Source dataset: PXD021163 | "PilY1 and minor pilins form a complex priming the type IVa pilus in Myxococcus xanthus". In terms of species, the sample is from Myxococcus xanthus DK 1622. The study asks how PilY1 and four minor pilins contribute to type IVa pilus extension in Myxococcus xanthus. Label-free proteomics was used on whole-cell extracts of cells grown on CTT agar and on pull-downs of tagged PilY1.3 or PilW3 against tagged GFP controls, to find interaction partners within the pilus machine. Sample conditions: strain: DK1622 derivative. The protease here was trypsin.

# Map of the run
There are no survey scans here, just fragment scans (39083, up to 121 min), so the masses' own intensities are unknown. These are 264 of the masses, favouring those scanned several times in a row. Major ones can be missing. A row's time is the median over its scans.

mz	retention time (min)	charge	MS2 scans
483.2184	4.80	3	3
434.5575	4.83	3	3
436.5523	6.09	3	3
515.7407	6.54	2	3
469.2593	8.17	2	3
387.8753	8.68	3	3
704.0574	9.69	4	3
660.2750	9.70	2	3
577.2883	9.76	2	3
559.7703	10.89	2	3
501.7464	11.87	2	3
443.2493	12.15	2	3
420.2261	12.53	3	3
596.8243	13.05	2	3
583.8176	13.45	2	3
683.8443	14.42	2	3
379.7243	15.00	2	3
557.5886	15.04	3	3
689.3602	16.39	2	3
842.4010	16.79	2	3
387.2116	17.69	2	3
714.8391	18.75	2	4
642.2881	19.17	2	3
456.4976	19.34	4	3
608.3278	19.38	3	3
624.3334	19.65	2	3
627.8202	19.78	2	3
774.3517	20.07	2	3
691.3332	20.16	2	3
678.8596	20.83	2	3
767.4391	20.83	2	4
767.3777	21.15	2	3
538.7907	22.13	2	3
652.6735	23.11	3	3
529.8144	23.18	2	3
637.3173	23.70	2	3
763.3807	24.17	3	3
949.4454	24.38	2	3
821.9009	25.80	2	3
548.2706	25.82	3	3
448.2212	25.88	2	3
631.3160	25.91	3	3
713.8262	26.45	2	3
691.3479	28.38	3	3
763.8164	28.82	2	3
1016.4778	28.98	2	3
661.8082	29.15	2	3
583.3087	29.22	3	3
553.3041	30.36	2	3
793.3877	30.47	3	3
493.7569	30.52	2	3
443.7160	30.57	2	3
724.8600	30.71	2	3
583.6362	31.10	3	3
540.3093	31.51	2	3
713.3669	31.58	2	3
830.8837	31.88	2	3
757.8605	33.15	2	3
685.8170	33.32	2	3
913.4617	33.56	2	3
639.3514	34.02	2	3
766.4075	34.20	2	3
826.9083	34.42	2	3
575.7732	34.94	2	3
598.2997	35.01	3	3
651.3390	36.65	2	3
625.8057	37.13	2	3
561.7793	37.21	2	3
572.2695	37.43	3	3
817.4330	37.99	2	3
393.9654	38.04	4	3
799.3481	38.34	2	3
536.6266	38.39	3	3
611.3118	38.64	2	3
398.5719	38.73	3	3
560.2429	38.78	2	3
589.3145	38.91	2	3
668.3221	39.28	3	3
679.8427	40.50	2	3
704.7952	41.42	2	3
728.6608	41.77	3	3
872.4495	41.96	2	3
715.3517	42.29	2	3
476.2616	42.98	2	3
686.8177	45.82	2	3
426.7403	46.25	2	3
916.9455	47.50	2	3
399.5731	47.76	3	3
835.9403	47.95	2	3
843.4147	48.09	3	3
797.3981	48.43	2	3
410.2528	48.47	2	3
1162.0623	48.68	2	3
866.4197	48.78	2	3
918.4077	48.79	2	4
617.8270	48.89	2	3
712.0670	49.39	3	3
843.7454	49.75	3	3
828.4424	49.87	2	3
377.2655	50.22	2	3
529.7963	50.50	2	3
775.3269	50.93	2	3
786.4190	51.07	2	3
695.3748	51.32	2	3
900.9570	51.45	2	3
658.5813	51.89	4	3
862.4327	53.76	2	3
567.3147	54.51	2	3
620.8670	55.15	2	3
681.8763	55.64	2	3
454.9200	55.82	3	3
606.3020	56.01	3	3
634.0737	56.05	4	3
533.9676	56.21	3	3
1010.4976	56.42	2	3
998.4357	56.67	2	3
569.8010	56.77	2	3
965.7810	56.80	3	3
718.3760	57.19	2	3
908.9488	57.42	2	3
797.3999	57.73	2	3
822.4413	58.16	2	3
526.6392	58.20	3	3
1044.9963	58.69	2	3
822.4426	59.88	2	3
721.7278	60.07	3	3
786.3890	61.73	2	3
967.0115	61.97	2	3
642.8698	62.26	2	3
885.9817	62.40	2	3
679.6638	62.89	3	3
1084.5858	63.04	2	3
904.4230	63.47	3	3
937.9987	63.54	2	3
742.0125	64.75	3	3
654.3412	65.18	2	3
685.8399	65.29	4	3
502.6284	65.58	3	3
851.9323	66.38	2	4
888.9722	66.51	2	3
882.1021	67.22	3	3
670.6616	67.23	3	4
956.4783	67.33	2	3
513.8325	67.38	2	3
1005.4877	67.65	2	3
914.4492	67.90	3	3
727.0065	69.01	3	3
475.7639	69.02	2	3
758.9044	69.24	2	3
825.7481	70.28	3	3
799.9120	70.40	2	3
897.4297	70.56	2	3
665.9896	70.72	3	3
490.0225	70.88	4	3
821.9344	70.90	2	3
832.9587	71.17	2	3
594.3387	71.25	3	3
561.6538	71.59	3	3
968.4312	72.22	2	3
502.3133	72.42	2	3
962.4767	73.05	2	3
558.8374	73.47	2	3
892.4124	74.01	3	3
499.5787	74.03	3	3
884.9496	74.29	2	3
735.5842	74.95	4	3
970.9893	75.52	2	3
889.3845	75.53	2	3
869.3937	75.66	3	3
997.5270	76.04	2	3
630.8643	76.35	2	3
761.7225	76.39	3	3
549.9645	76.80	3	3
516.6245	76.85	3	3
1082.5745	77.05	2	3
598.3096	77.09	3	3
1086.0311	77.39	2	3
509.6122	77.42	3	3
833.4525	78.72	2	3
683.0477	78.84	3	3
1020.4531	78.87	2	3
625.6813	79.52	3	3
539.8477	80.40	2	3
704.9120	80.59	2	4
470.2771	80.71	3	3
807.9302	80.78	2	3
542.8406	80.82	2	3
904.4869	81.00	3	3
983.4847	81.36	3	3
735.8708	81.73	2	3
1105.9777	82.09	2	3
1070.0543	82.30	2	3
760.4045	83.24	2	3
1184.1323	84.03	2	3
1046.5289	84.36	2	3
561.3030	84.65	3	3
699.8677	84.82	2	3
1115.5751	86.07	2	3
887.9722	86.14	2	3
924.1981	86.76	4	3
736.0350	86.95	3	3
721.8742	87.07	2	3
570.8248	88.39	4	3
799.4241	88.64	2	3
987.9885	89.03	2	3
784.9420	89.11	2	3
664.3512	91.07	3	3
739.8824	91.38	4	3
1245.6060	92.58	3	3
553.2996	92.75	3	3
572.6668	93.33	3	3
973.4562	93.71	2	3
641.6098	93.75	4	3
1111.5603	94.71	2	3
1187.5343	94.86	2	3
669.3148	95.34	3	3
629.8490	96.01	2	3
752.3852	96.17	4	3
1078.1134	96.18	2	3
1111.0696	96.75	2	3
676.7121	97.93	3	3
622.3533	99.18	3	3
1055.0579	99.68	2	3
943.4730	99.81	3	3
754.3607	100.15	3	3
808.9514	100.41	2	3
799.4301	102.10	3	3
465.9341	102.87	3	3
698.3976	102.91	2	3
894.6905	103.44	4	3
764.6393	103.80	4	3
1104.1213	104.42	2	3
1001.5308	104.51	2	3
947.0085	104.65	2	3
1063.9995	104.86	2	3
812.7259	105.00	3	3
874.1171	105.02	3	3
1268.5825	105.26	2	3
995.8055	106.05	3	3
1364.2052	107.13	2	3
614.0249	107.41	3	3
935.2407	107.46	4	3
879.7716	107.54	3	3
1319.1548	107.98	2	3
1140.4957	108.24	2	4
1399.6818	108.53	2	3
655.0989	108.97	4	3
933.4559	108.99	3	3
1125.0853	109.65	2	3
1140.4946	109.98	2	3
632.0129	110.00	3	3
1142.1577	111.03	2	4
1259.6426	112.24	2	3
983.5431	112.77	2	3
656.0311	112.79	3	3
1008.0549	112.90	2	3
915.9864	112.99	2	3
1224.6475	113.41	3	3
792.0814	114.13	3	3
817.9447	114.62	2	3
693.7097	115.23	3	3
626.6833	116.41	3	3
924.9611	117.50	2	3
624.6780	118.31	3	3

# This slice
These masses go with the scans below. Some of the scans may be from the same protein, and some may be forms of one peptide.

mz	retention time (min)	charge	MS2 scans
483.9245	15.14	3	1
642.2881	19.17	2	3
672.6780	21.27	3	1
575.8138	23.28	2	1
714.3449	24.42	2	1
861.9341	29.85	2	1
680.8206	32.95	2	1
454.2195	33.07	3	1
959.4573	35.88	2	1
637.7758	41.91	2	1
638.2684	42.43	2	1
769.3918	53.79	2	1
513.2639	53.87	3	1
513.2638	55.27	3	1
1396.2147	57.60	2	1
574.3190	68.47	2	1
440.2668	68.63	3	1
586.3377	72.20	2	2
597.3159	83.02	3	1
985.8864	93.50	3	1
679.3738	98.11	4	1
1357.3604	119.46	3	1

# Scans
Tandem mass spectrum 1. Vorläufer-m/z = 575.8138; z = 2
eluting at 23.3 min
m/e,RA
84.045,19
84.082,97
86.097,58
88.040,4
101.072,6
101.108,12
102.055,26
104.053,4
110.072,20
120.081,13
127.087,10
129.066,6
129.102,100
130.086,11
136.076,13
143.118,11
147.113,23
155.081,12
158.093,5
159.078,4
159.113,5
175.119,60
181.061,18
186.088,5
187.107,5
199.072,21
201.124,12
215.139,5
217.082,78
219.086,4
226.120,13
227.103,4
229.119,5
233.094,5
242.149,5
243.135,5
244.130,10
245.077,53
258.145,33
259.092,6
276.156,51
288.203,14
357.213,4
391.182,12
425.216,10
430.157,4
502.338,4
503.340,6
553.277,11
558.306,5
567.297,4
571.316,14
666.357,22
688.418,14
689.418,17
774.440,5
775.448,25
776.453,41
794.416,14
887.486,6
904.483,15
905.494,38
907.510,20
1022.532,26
Sequences that fit:
1. KDLQLQSYR [secure]
Ions assigned: 84.05 [Q-NH3 immonium], 84.08 [K-NH3 immonium], 86.10 [L/I immonium], 88.04 [D immonium], 101.07 [Q immonium], 101.11 [a1], 136.08 [Y immonium], 158.09 [y1-NH3], 175.12 [y1], 226.12 [b2-H2O], 227.10 [b2-NH3], 244.13 [b2], 357.21 [b3], 425.22 [y3], 553.28 [y4], 567.30 [prec-NH3++], 666.36 [y5], 794.42 [y6], 907.51 [y7], 1022.53 [y8]

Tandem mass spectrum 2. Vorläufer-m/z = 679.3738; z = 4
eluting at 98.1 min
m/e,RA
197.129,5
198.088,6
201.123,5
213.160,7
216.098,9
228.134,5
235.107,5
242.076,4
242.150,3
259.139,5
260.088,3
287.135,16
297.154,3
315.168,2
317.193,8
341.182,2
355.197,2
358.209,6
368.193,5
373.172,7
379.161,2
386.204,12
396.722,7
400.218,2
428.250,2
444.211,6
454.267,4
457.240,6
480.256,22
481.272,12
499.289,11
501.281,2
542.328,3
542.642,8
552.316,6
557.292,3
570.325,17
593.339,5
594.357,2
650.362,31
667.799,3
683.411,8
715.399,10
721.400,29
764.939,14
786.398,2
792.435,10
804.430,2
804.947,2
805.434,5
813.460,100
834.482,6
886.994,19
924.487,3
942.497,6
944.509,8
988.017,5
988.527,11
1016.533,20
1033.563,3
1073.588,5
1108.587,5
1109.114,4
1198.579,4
Sequences that fit:
1. ASGAVLALGSDFPVERPNVLAGLYAAR [secure]
Ions assigned: 197.13 [internal PV], 198.09 [b3-H2O], 213.16 [internal VL], 216.10 [b3], 228.13 [internal GAV], 235.11 [internal YA], 242.08 [internal GSD-H2O], 242.15 [internal ALG], 259.14 [a4], 260.09 [internal GSD], 287.14 [b4], 315.17 [internal SGAV], 317.19 [y3], 358.21 [a5], 368.19 [b5-H2O], 373.17 [internal LGSD], 386.20 [b5], 480.26 [y4], 481.27 [b6-H2O], 499.29 [b6], 542.33 [a7], 542.64 [y15+++], 552.32 [b7-H2O], 570.33 [b7], 593.34 [y5], 650.36 [y6], 683.41 [b8], 715.40 [y13++], 721.40 [y7], 764.94 [y14++], 804.95 [y15-NH3++], 813.46 [y15++], 834.48 [y8], 886.99 [y16++], 924.49 [b11-H2O], 942.50 [b11], 944.51 [y17++], 988.02 [y18++], 988.53 [b20-H2O++], 1016.53 [y19++], 1108.59 [y21++], 1109.11 [b23-H2O++]

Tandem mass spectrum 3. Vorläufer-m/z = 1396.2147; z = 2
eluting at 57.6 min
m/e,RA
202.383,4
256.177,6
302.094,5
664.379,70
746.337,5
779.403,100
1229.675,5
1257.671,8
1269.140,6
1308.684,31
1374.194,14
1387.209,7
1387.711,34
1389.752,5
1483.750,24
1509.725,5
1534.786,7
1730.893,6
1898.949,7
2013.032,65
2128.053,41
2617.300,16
Sequences that fit:
1. RVPPVDDNPAPVPEPTATTTVYVAER [probable]
Ions assigned: 256.18 [b2], 664.38 [b6], 779.40 [b7], 1257.67 [b12], 1308.68 [y12], 1387.21 [prec-H2O++], 1387.71 [prec-NH3++], 1483.75 [b14], 1534.79 [y14], 1730.89 [y16], 2013.03 [y19], 2128.05 [y20], 2617.30 [b25]

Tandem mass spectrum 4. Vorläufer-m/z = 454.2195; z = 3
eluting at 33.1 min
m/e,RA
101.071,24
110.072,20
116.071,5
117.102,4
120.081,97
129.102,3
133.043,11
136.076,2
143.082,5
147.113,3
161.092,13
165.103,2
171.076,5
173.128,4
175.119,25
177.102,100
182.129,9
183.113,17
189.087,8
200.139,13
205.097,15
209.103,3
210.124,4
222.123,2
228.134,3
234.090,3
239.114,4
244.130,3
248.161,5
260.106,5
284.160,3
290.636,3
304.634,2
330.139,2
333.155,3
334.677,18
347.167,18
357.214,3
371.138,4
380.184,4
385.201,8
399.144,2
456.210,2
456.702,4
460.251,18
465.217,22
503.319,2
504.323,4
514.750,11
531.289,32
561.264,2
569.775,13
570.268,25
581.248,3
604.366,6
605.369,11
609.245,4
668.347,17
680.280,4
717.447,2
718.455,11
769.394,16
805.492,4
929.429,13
Sequences that fit:
1. GFQVC[+57.0215]THAIGDR [secure]
Ions assigned: 101.07 [Q immonium], 110.07 [H immonium], 120.08 [F immonium], 133.04 [C(cam) immonium], 175.12 [y1], 177.10 [a2], 200.14 [internal QV-CO], 205.10 [b2], 209.10 [internal HA], 228.13 [internal QV], 239.11 [internal TH], 260.11 [internal VC[+57.0215]], 330.14 [y3-NH3], 333.16 [b3], 334.68 [y6++], 347.17 [y3], 385.20 [y7++], 399.14 [internal C[+57.0215]TH], 456.21 [y8-H2O++], 456.70 [y8-NH3++], 460.25 [y4], 465.22 [y8++], 514.75 [y9++], 531.29 [y5], 569.78 [y10-H2O++], 570.27 [y10-NH3++], 668.35 [y6], 769.39 [y7], 929.43 [y8]

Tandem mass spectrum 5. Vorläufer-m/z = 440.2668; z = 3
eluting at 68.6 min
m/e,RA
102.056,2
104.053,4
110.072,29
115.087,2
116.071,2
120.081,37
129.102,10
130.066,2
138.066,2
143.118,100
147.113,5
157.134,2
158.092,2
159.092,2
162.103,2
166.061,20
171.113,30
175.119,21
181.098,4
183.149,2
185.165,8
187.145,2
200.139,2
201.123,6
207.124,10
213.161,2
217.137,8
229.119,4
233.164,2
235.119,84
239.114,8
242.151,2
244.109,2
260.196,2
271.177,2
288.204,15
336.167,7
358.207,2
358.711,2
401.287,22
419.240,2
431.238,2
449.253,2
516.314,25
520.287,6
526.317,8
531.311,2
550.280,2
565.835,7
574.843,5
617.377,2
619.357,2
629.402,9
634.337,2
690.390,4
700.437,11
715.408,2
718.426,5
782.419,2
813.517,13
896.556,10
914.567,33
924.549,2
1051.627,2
Sequences that fit:
1. AVPHTLALDILR [secure]
Ions assigned: 110.07 [H immonium], 143.12 [a2], 158.09 [y1-NH3], 171.11 [b2], 175.12 [y1], 201.12 [internal LD-CO], 207.12 [internal PH-CO], 229.12 [internal LD], 235.12 [internal PH], 239.11 [internal HT], 271.18 [y2-NH3], 288.20 [y2], 336.17 [internal PHT], 401.29 [y3], 449.25 [internal PHTL], 516.31 [y4], 520.29 [internal PHTLA], 526.32 [y9++], 565.84 [y10-H2O++], 574.84 [y10++], 619.36 [b6], 629.40 [y5], 690.39 [b7], 700.44 [y6], 813.52 [y7], 896.56 [y8-H2O], 914.57 [y8], 1051.63 [y9]

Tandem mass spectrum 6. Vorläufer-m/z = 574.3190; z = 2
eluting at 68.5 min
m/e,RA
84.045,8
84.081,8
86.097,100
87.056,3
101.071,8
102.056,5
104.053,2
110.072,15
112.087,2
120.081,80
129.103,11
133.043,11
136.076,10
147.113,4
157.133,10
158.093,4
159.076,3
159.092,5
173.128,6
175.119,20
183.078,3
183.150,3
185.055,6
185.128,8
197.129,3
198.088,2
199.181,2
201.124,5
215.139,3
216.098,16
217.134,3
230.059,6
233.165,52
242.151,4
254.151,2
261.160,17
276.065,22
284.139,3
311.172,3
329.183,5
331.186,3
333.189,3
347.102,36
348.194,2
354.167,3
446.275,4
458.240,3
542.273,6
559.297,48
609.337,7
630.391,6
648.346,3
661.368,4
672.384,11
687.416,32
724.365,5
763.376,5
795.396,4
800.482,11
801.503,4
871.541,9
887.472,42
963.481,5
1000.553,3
Sequences that fit:
1. FLSQIPWTR [secure]
Ions assigned: 84.05 [Q-NH3 immonium], 86.10 [L/I immonium], 101.07 [Q immonium], 112.09 [R-NH3 immonium], 120.08 [F immonium], 158.09 [y1-NH3], 159.09 [W immonium], 173.13 [internal LS-CO], 175.12 [y1], 198.09 [internal SQ-H2O], 201.12 [internal LS], 216.10 [internal SQ], 233.17 [a2], 242.15 [internal QI], 261.16 [b2], 284.14 [internal PW], 311.17 [internal LSQ-H2O], 329.18 [internal LSQ], 348.19 [b3], 458.24 [b4-H2O], 542.27 [y4-NH3], 559.30 [y4], 672.38 [y5], 887.47 [y7], 1000.55 [y8]

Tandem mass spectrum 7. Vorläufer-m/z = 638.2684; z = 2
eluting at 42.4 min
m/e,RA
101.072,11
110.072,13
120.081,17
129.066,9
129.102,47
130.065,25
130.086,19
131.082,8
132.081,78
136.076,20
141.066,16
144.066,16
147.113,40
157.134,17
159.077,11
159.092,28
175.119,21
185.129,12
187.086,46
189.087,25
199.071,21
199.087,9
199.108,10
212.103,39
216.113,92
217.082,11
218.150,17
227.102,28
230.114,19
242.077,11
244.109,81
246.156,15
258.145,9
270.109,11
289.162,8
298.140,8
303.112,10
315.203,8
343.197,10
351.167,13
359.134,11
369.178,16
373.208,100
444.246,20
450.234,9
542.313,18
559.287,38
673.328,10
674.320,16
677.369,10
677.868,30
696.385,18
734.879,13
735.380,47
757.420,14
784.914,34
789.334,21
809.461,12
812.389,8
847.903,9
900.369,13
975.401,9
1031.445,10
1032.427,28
Sequences that fit:
1. GWDQN[+0.9840]DWPEK [secure]
Ions assigned: 101.07 [Q immonium], 129.10 [y1-H2O], 130.09 [y1-NH3], 147.11 [y1], 159.09 [W immonium], 216.11 [a2], 244.11 [b2], 258.15 [y2-H2O], 359.13 [b3], 373.21 [y3], 559.29 [y4], 674.32 [y5], 789.33 [y6], 900.37 [y7-NH3], 1032.43 [y8]

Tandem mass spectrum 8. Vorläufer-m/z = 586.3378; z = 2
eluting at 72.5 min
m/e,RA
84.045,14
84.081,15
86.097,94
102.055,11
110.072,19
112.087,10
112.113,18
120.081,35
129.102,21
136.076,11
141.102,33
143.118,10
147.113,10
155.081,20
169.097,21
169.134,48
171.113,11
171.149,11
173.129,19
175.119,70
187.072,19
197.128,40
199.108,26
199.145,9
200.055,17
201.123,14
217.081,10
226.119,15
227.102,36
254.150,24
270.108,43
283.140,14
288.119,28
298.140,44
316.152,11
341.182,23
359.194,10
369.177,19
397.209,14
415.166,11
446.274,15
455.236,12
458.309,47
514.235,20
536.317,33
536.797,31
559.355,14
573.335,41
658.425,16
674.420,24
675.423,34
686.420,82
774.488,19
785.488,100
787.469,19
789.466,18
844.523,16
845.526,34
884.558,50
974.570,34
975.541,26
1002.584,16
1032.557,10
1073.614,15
Sequences that fit:
1. AN[+0.9840]TVVLDVLAR [secure]
Ions assigned: 86.10 [L/I immonium], 112.09 [R-NH3 immonium], 175.12 [y1], 187.07 [b2], 270.11 [b3-H2O], 288.12 [b3], 298.14 [internal N[+0.9840]TV-H2O], 316.15 [internal N[+0.9840]TV], 369.18 [b4-H2O], 458.31 [y4], 573.34 [y5], 686.42 [y6], 785.49 [y7], 884.56 [y8]

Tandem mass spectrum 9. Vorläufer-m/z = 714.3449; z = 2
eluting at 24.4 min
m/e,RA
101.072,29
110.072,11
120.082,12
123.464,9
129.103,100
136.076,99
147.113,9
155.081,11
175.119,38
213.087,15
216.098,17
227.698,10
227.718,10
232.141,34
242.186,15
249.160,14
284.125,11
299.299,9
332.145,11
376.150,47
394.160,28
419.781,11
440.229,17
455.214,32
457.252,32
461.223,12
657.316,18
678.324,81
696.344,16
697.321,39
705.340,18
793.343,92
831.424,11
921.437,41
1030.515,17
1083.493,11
Sequences that fit:
1. ETYLKDGPYEGR [secure]
Ions assigned: 136.08 [Y immonium], 155.08 [internal GP], 175.12 [y1], 213.09 [b2-H2O], 232.14 [y2], 242.19 [internal LK], 376.15 [b3-H2O], 394.16 [b3], 461.22 [y8++], 678.32 [y6], 705.34 [prec-H2O++], 793.34 [y7], 921.44 [y8]

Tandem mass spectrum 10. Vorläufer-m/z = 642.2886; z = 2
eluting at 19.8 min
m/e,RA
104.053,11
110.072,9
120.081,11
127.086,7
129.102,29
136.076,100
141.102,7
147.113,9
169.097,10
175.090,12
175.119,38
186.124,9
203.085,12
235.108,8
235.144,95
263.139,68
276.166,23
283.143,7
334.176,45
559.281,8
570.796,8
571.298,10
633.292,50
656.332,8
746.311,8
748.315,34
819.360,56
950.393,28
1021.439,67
Sequences that fit:
1. VYAMADGQTGDR [secure]
Ions assigned: 104.05 [M immonium], 136.08 [Y immonium], 175.09 [internal AM-CO], 175.12 [y1], 203.09 [internal AM], 235.11 [internal YA], 235.14 [a2], 263.14 [b2], 334.18 [b3], 633.29 [y6], 748.32 [y7], 819.36 [y8], 950.39 [y9], 1021.44 [y10]

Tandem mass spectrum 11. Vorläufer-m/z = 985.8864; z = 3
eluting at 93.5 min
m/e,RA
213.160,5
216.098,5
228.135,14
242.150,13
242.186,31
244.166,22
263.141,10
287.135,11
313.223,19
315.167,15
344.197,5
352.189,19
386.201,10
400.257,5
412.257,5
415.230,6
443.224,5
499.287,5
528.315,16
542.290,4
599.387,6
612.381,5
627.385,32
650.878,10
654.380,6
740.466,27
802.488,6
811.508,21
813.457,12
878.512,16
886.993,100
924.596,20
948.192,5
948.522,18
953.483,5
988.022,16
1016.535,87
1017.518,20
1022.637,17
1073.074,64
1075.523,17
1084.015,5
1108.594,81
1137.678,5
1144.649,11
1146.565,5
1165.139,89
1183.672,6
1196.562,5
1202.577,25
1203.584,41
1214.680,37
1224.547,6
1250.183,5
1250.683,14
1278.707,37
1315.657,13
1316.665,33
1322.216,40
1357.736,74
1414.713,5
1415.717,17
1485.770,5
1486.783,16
Against scan 2, this peptide measures about 241.17 Da heavier. Shared peaks include that scan's y15++, y16++, y18++, y19++ and y21++. Moved by the same mass: that scan's b4 to 528.32 (b6 here), b5 to 627.39 (b7 here), b6 to 740.47 (b8 here), b7 to 811.51 (b9 here), b8 to 924.60 (b10 here).
Sequences that fit:
1. LKASGAVLALGSDFPVERPNVLAGLYAAR [secure]
Ions assigned: 213.16 [internal VL], 216.10 [internal ASG], 228.14 [internal GAV], 242.15 [internal ALG], 242.19 [b2], 287.14 [internal ASGA], 313.22 [b3], 315.17 [internal SGAV], 344.20 [internal FPV], 400.26 [b4], 528.32 [b6], 599.39 [a7], 627.39 [b7], 650.88 [y12++], 740.47 [b8], 811.51 [b9], 813.46 [y15++], 886.99 [y16++], 924.60 [b10], 948.19 [y28+++], 988.02 [y18++], 1016.54 [y19++], 1073.07 [y20++], 1108.59 [y21++], 1144.65 [y11], 1165.14 [y22++], 1183.67 [b13], 1214.68 [y23++], 1250.18 [y24++], 1250.68 [y24++ iso1], 1278.71 [y25++], 1322.22 [y26++], 1357.74 [y27++]

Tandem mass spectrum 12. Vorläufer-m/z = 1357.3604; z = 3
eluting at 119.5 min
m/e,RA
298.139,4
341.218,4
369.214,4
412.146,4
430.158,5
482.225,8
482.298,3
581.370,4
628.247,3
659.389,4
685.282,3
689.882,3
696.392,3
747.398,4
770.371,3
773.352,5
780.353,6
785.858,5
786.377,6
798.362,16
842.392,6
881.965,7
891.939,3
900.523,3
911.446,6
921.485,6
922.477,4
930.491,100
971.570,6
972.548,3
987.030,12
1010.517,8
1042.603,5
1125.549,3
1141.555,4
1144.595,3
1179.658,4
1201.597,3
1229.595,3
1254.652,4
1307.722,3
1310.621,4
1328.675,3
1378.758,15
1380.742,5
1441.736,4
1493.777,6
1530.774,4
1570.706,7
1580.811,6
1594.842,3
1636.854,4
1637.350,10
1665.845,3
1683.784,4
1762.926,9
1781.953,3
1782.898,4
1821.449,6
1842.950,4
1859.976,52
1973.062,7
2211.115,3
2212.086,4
Sequences that fit:
1. GEGGEPTGILVDNAMELVESVLPPATDAQHAAQLTAALQR [secure]
Ions assigned: 369.21 [internal PTGI], 412.15 [b5-H2O], 430.16 [b5], 482.23 [internal PPATD], 482.30 [internal PTGIL], 581.37 [internal PTGILV], 628.25 [b7], 659.39 [y6], 685.28 [b8], 689.88 [y13++], 747.40 [y14++], 770.37 [a9], 780.35 [b9-H2O], 798.36 [b9], 881.97 [y17++], 900.52 [y8], 911.45 [b10], 921.49 [y18-H2O++], 930.49 [y18++], 971.57 [y9], 987.03 [y19++], 1010.52 [b11], 1042.60 [y10], 1125.55 [b12], 1144.60 [y22++], 1179.66 [y11], 1307.72 [y12], 1310.62 [b14], 1378.76 [y13], 1380.74 [y26++], 1493.78 [y14], 1530.77 [y29++], 1570.71 [b16], 1594.84 [y15], 1636.85 [y31++], 1637.35 [y31++ iso1], 1665.85 [y16], 1683.78 [b17], 1762.93 [y17], 1842.95 [y18-NH3], 1859.98 [y18], 1973.06 [y19], 2211.12 [b22]

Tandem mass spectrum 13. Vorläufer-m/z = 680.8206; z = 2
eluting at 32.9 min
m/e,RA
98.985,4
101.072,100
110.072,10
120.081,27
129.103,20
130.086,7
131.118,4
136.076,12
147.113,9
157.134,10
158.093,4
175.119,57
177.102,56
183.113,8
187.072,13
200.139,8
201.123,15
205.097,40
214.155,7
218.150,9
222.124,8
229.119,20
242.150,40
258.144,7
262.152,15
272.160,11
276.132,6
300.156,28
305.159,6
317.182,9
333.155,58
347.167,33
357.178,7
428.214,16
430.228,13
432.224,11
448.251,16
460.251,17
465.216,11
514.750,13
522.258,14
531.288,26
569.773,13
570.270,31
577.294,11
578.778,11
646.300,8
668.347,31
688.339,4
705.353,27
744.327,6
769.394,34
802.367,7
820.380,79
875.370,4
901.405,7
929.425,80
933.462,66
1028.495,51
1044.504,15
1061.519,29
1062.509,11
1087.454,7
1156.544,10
The same neutral mass as scan 4, at another charge and at about the same time. Recurring here: scan 4's y3, y4, y5, y6, y7, y8, y8++ and y9++.
Sequences that fit:
1. GFQVC[+57.0215]THAIGDR [probable]
Ions assigned: 101.07 [Q immonium], 110.07 [H immonium], 120.08 [F immonium], 158.09 [y1-NH3], 175.12 [y1], 177.10 [a2], 205.10 [b2], 242.15 [internal AIG], 276.13 [internal FQ], 305.16 [a3], 333.16 [b3], 347.17 [y3], 357.18 [internal AIGD], 432.22 [b4], 460.25 [y4], 465.22 [y8++], 514.75 [y9++], 531.29 [y5], 569.77 [y10-H2O++], 570.27 [y10-NH3++], 578.78 [y10++], 668.35 [y6], 769.39 [y7], 901.41 [b8], 929.43 [y8], 1028.50 [y9], 1156.54 [y10]

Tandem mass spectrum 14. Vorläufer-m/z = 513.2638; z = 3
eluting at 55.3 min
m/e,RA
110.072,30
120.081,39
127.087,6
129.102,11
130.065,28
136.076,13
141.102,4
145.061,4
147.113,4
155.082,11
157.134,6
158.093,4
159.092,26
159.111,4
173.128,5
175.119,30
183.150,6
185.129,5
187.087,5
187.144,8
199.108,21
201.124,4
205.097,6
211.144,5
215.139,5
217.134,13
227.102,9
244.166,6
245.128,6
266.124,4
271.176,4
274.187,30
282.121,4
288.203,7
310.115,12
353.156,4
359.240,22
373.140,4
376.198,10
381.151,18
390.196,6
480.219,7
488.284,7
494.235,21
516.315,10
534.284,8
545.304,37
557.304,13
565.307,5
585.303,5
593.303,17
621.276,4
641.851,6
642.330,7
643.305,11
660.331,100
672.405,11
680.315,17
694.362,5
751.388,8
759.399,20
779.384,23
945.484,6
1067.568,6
Sequences that fit:
1. VDGHALWVN[+0.9840]GEALR [secure]
Ions assigned: 110.07 [H immonium], 157.13 [internal AL-CO], 158.09 [y1-NH3], 159.09 [W immonium], 175.12 [y1], 185.13 [internal AL], 205.10 [b4++], 266.12 [internal GHA], 271.18 [y2-NH3], 288.20 [y2], 310.12 [internal DGH], 359.24 [y3], 381.15 [internal DGHA], 390.20 [b7++], 480.22 [b5], 488.28 [y4], 545.30 [y5], 565.31 [y10++], 593.30 [b6], 643.31 [y6-NH3], 660.33 [y6], 751.39 [a7], 759.40 [y7], 779.38 [b7], 945.48 [y8]

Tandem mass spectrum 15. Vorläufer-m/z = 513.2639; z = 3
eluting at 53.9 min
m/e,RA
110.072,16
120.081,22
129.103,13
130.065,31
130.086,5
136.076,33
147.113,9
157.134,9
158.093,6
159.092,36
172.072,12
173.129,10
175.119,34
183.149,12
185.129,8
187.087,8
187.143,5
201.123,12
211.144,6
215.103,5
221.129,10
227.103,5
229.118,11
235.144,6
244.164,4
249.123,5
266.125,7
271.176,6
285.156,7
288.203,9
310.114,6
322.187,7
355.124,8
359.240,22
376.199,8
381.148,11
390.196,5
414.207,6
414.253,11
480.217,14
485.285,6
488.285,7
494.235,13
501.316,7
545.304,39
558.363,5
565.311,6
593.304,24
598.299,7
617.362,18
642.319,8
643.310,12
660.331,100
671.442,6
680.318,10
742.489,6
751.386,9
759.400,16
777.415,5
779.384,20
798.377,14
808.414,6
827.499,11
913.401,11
Same precursor as scan 14. The peaks in common include scan 14's b7++, y1, y2, y3, y4, y5, y6 and y7.
Sequences that fit:
1. VDGHALWVN[+0.9840]GEALR [secure]
Ions assigned: 110.07 [H immonium], 157.13 [internal AL-CO], 158.09 [y1-NH3], 159.09 [W immonium], 175.12 [y1], 185.13 [internal AL], 215.10 [b2], 266.13 [internal GHA], 271.18 [y2-NH3], 288.20 [y2], 310.11 [internal DGH], 322.19 [internal HAL], 359.24 [y3], 390.20 [b7++], 480.22 [b5], 488.29 [y4], 545.30 [y5], 565.31 [a6], 593.30 [b6], 642.32 [y6-H2O], 643.31 [y6-NH3], 660.33 [y6], 751.39 [a7], 759.40 [y7], 779.38 [b7]

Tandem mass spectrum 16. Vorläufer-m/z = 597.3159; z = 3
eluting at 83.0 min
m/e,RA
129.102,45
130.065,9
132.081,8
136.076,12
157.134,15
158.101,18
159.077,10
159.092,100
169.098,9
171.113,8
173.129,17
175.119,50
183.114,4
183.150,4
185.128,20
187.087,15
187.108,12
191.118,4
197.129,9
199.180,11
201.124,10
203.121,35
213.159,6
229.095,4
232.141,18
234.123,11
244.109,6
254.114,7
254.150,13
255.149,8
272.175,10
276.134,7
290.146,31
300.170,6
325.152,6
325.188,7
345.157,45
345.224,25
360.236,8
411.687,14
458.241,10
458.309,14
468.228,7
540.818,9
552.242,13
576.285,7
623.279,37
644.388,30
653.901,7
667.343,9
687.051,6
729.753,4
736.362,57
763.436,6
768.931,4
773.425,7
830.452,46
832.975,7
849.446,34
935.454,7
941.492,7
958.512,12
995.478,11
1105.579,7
Sequences that fit:
1. LASAPSSAFQGEWLLGR [secure]
Ions assigned: 157.13 [a2], 159.09 [W immonium], 175.12 [y1], 185.13 [b2], 232.14 [y2], 254.15 [b3-H2O], 325.19 [b4-H2O], 345.22 [y3], 458.31 [y4], 644.39 [y5], 667.34 [b8-H2O], 773.43 [y6], 830.45 [y7], 941.49 [y8-NH3], 958.51 [y8], 1105.58 [y9]

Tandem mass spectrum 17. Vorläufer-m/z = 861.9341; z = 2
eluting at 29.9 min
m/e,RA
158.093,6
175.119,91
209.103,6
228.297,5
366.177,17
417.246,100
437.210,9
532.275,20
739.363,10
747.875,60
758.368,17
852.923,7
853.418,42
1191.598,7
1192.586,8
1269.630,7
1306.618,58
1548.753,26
Sequences that fit:
1. VEHAQIMRPEDIER [secure]
Ions assigned: 158.09 [y1-NH3], 175.12 [y1], 209.10 [internal HA], 366.18 [b3], 417.25 [y3], 437.21 [b4], 532.28 [y4], 739.36 [y12-NH3++], 747.88 [y12++], 758.37 [y6], 852.92 [prec-H2O++], 853.42 [prec-NH3++], 1191.60 [b10], 1269.63 [y10-NH3], 1306.62 [b11], 1548.75 [b13]

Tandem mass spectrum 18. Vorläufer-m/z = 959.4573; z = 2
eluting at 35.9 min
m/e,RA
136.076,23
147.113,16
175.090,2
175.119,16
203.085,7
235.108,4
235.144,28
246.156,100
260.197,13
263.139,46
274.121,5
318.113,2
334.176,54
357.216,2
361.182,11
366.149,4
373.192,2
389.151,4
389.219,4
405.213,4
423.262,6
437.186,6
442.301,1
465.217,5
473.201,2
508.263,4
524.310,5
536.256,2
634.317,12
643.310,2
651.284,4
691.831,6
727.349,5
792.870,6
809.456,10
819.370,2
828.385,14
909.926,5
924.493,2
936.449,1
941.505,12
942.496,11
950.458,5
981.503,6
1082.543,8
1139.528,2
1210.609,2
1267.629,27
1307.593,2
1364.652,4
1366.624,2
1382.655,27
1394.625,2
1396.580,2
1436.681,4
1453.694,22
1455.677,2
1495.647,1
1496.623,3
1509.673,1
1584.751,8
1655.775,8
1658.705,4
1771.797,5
Compared with scan 10, this peptide measures about 634.34 Da heavier. The peaks in common include that scan's b2 and b3. Shifted by that mass: scan 10's y1 to 809.46 (y6 here), y6 to 1267.63 (y11 here), y7 to 1382.66 (y12 here), y8 to 1453.69 (y13 here), y9 to 1584.75 (y14 here).
Sequences that fit:
1. VYAMADGQTGDRETYLK [secure]
Ions assigned: 136.08 [Y immonium], 147.11 [y1], 175.09 [internal AM-CO], 203.09 [internal AM], 235.11 [internal YA], 235.14 [a2], 260.20 [y2], 263.14 [b2], 274.12 [internal AMA], 318.11 [internal MAD], 334.18 [b3], 366.15 [internal YAM], 389.15 [internal AMAD], 423.26 [y3], 437.19 [internal YAMA], 465.22 [b4], 508.26 [a5], 524.31 [y4], 536.26 [b5], 634.32 [y11++], 651.28 [b6], 691.83 [y12++], 727.35 [y13++], 792.87 [y14++], 809.46 [y6], 828.39 [y15++], 909.93 [y16++], 924.49 [y7], 950.46 [prec-H2O++], 981.50 [y8], 1082.54 [y9], 1210.61 [y10], 1267.63 [y11], 1364.65 [y12-H2O], 1382.66 [y12], 1436.68 [y13-NH3], 1453.69 [y13], 1495.65 [b14], 1584.75 [y14], 1655.78 [y15], 1658.71 [b15], 1771.80 [b16]

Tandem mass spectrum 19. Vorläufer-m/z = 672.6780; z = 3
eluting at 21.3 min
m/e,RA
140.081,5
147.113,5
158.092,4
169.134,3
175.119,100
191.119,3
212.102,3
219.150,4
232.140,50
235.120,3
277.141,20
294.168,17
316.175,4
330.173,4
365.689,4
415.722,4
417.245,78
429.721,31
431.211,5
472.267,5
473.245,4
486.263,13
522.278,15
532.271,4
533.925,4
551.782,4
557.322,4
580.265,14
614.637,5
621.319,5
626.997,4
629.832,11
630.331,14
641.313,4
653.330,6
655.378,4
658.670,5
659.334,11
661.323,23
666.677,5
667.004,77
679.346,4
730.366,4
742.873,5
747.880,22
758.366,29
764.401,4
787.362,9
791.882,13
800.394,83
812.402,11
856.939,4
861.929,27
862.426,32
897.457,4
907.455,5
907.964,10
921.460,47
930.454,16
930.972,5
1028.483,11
Against scan 17, this peptide measures about 293.16 Da heavier. The peaks in common include scan 17's y1, y3, y4, y6 and y12++. Moved by the same mass: that scan's b3 to 659.33 (b5 here), b4 to 730.37 (b6 here).
Sequences that fit:
1. HRVEHAQIMRPEDIER [secure]
Ions assigned: 158.09 [y1-NH3], 175.12 [y1], 277.14 [b2-NH3], 294.17 [b2], 330.17 [b5++], 365.69 [b6++], 417.25 [y3], 429.72 [b7++], 486.26 [b8++], 522.28 [b4], 532.27 [y4], 551.78 [b9++], 621.32 [b10-NH3++], 629.83 [b10++], 630.33 [b10++ iso1], 659.33 [b5], 661.32 [y5], 666.68 [prec-H2O+++], 667.00 [prec-NH3+++], 679.35 [y11++], 730.37 [b6], 742.87 [b12++], 747.88 [y12++], 758.37 [y6], 791.88 [b13-NH3++], 800.39 [b13++], 812.40 [y13++], 856.94 [b14++], 861.93 [y14++], 862.43 [y14++ iso1], 897.46 [y7-NH3], 921.46 [b15++], 930.97 [y15-H2O++], 1028.48 [y8-NH3]

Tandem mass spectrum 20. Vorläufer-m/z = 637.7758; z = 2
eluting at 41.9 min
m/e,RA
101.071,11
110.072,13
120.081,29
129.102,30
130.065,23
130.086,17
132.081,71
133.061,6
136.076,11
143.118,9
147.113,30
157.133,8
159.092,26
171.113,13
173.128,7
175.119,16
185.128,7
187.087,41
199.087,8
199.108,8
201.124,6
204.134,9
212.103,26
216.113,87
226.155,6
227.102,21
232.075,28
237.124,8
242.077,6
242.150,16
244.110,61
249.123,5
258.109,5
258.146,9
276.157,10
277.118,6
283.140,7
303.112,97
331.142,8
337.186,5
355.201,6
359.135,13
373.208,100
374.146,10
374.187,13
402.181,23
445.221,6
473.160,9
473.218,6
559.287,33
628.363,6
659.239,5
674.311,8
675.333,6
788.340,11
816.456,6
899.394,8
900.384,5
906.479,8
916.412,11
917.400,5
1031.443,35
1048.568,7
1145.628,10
Against scan 7, the neutral mass is about 0.99 Da lighter. Recurring here: scan 7's b2, b3, y1, y3, y4 and y5. Moved by the same mass: scan 7's y8 to 1031.44.
Sequences that fit:
1. GWDQNDWPEK [secure]
Ions assigned: 101.07 [Q immonium], 129.10 [y1-H2O], 130.09 [y1-NH3], 147.11 [y1], 159.09 [W immonium], 216.11 [a2], 244.11 [b2], 258.15 [y2-H2O], 276.16 [y2], 331.14 [a3], 355.20 [y3-H2O], 359.14 [b3], 373.21 [y3], 473.16 [internal DQND], 559.29 [y4], 674.31 [y5], 899.39 [y7-NH3], 916.41 [y7], 1031.44 [y8]

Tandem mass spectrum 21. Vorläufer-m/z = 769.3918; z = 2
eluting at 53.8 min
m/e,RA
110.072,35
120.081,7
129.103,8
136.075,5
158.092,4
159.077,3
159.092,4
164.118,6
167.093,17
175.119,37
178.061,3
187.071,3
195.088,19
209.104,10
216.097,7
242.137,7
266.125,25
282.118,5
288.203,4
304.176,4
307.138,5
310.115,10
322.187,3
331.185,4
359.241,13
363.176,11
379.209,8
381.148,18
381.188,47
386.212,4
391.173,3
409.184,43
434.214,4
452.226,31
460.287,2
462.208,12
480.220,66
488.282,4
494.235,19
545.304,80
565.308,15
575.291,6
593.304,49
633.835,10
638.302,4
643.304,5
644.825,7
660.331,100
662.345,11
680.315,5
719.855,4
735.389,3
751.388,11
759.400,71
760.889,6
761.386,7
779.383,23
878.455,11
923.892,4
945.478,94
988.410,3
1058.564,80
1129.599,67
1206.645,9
Same neutral mass as scan 14, at another charge. Shared peaks include that scan's y2, y3, y4, y5, y6, y7, y8 and y10++.
Sequences that fit:
1. VDGHALWVN[+0.9840]GEALR [secure]
Ions assigned: 110.07 [H immonium], 158.09 [y1-NH3], 159.08 [internal GE-CO], 159.09 [W immonium], 167.09 [internal GH-CO], 175.12 [y1], 187.07 [internal GE], 195.09 [internal GH], 209.10 [internal HA], 266.13 [internal GHA], 288.20 [y2], 310.12 [internal DGH], 322.19 [internal HAL], 359.24 [y3], 379.21 [internal GHAL], 381.19 [b7-H2O++], 391.17 [b4-H2O], 409.18 [b4], 452.23 [a5], 462.21 [b5-H2O], 480.22 [b5], 488.28 [y4], 545.30 [y5], 565.31 [y10++], 575.29 [b6-H2O], 593.30 [b6], 633.84 [y11++], 643.30 [y6-NH3], 660.33 [y6], 662.35 [y12++], 719.86 [y13++], 751.39 [a7], 759.40 [y7], 779.38 [b7], 878.46 [b8], 945.48 [y8], 1058.56 [y9], 1129.60 [y10]

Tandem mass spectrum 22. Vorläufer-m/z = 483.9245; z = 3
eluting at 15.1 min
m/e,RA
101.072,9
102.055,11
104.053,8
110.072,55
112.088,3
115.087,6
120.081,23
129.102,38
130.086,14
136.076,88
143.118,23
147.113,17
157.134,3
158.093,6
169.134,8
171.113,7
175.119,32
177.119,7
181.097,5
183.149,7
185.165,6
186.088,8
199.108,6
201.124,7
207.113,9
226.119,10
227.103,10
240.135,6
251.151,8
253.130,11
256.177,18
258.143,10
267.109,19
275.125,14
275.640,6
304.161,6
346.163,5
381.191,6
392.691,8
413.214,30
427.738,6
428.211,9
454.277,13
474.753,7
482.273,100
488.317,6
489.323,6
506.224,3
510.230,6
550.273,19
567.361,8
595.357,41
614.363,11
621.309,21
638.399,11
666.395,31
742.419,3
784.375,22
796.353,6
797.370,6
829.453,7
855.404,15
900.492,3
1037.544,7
Sequences that fit:
1. RVPEIAYAHHEK [secure]
Ions assigned: 102.06 [E immonium], 110.07 [H immonium], 112.09 [R-NH3 immonium], 120.08 [b2-NH3++], 129.10 [y1-H2O], 130.09 [y1-NH3], 136.08 [Y immonium], 147.11 [y1], 177.12 [b3++], 199.11 [internal PE-CO], 207.11 [y3++], 227.10 [internal PE], 256.18 [b2], 258.14 [y2-H2O], 267.11 [internal HE], 275.13 [internal HH], 275.64 [y4++], 346.16 [internal AHH], 392.69 [y6++], 413.21 [y3], 428.21 [y7++], 454.28 [a4], 482.27 [b4], 550.27 [y4], 567.36 [a5], 595.36 [b5], 621.31 [y5], 638.40 [a6], 666.40 [b6], 784.38 [y6], 829.45 [b7], 855.40 [y7], 900.49 [b8], 1037.54 [b9]

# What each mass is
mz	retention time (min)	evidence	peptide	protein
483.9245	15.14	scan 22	RVPEIAYAHHEK	GAF domain protein (Q1CYV0)
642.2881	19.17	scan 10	VYAMADGQTGDR	Lipoprotein (Q1DEJ6)
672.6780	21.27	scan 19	HRVEHAQIMRPEDIER	Lipoprotein (Q1DEJ6)
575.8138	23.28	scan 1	KDLQLQSYR	GAF domain protein (Q1CYV0)
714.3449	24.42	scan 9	ETYLKDGPYEGR	Lipoprotein (Q1DEJ6)
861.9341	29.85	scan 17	VEHAQIMRPEDIER	Lipoprotein (Q1DEJ6)
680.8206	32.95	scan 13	GFQVC[+57.0215]THAIGDR	Lipoprotein (Q1DEJ6)
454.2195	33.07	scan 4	GFQVC[+57.0215]THAIGDR	Lipoprotein (Q1DEJ6)
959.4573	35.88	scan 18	VYAMADGQTGDRETYLK	Lipoprotein (Q1DEJ6)
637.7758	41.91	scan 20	GWDQNDWPEK	Lipoprotein (Q1DEJ6)
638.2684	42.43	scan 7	GWDQN[+0.9840]DWPEK	Lipoprotein (Q1DEJ6)
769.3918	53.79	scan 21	VDGHALWVN[+0.9840]GEALR	Lipoprotein (Q1DEJ6)
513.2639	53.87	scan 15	VDGHALWVN[+0.9840]GEALR	Lipoprotein (Q1DEJ6)
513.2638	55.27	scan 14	VDGHALWVN[+0.9840]GEALR	Lipoprotein (Q1DEJ6)
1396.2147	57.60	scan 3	RVPPVDDNPAPVPEPTATTTVYVAER	Lipoprotein (Q1DEJ6)
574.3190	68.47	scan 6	FLSQIPWTR	GAF domain protein (Q1CYV0)
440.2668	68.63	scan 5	AVPHTLALDILR	GAF domain protein (Q1CYV0)
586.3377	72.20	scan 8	AN[+0.9840]TVVLDVLAR	Lipoprotein (Q1DEJ6)
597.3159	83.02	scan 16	LASAPSSAFQGEWLLGR	Lipoprotein (Q1DEJ6)
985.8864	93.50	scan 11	LKASGAVLALGSDFPVERPNVLAGLYAAR	Lipoprotein (Q1DEJ6)
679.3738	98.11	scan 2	ASGAVLALGSDFPVERPNVLAGLYAAR	Lipoprotein (Q1DEJ6)
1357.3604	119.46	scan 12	GEGGEPTGILVDNAMELVESVLPPATDAQHAAQLTAALQR	Lipoprotein (Q1DEJ6)

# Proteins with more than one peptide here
- Scans 1, 5, 6 and 22: 4 peptides of GAF domain protein (MXAN_6298, Q1CYV0). These scans cover residues 281-289, 397-405, 409-420 and 459-470 of its 500 residues.
- Scans 2, 3, 4, 7, 8, 9, 10, 11, 12, 13, 14, 15, 16, 17, 18, 19, 20 and 21: 14 peptides of Lipoprotein (MXAN_0659, Q1DEJ6). These scans cover residues 53-78, 162-188, 210-223, 242-281, 316-339, 393-415, 428-443 and 483-511 of its 600 residues.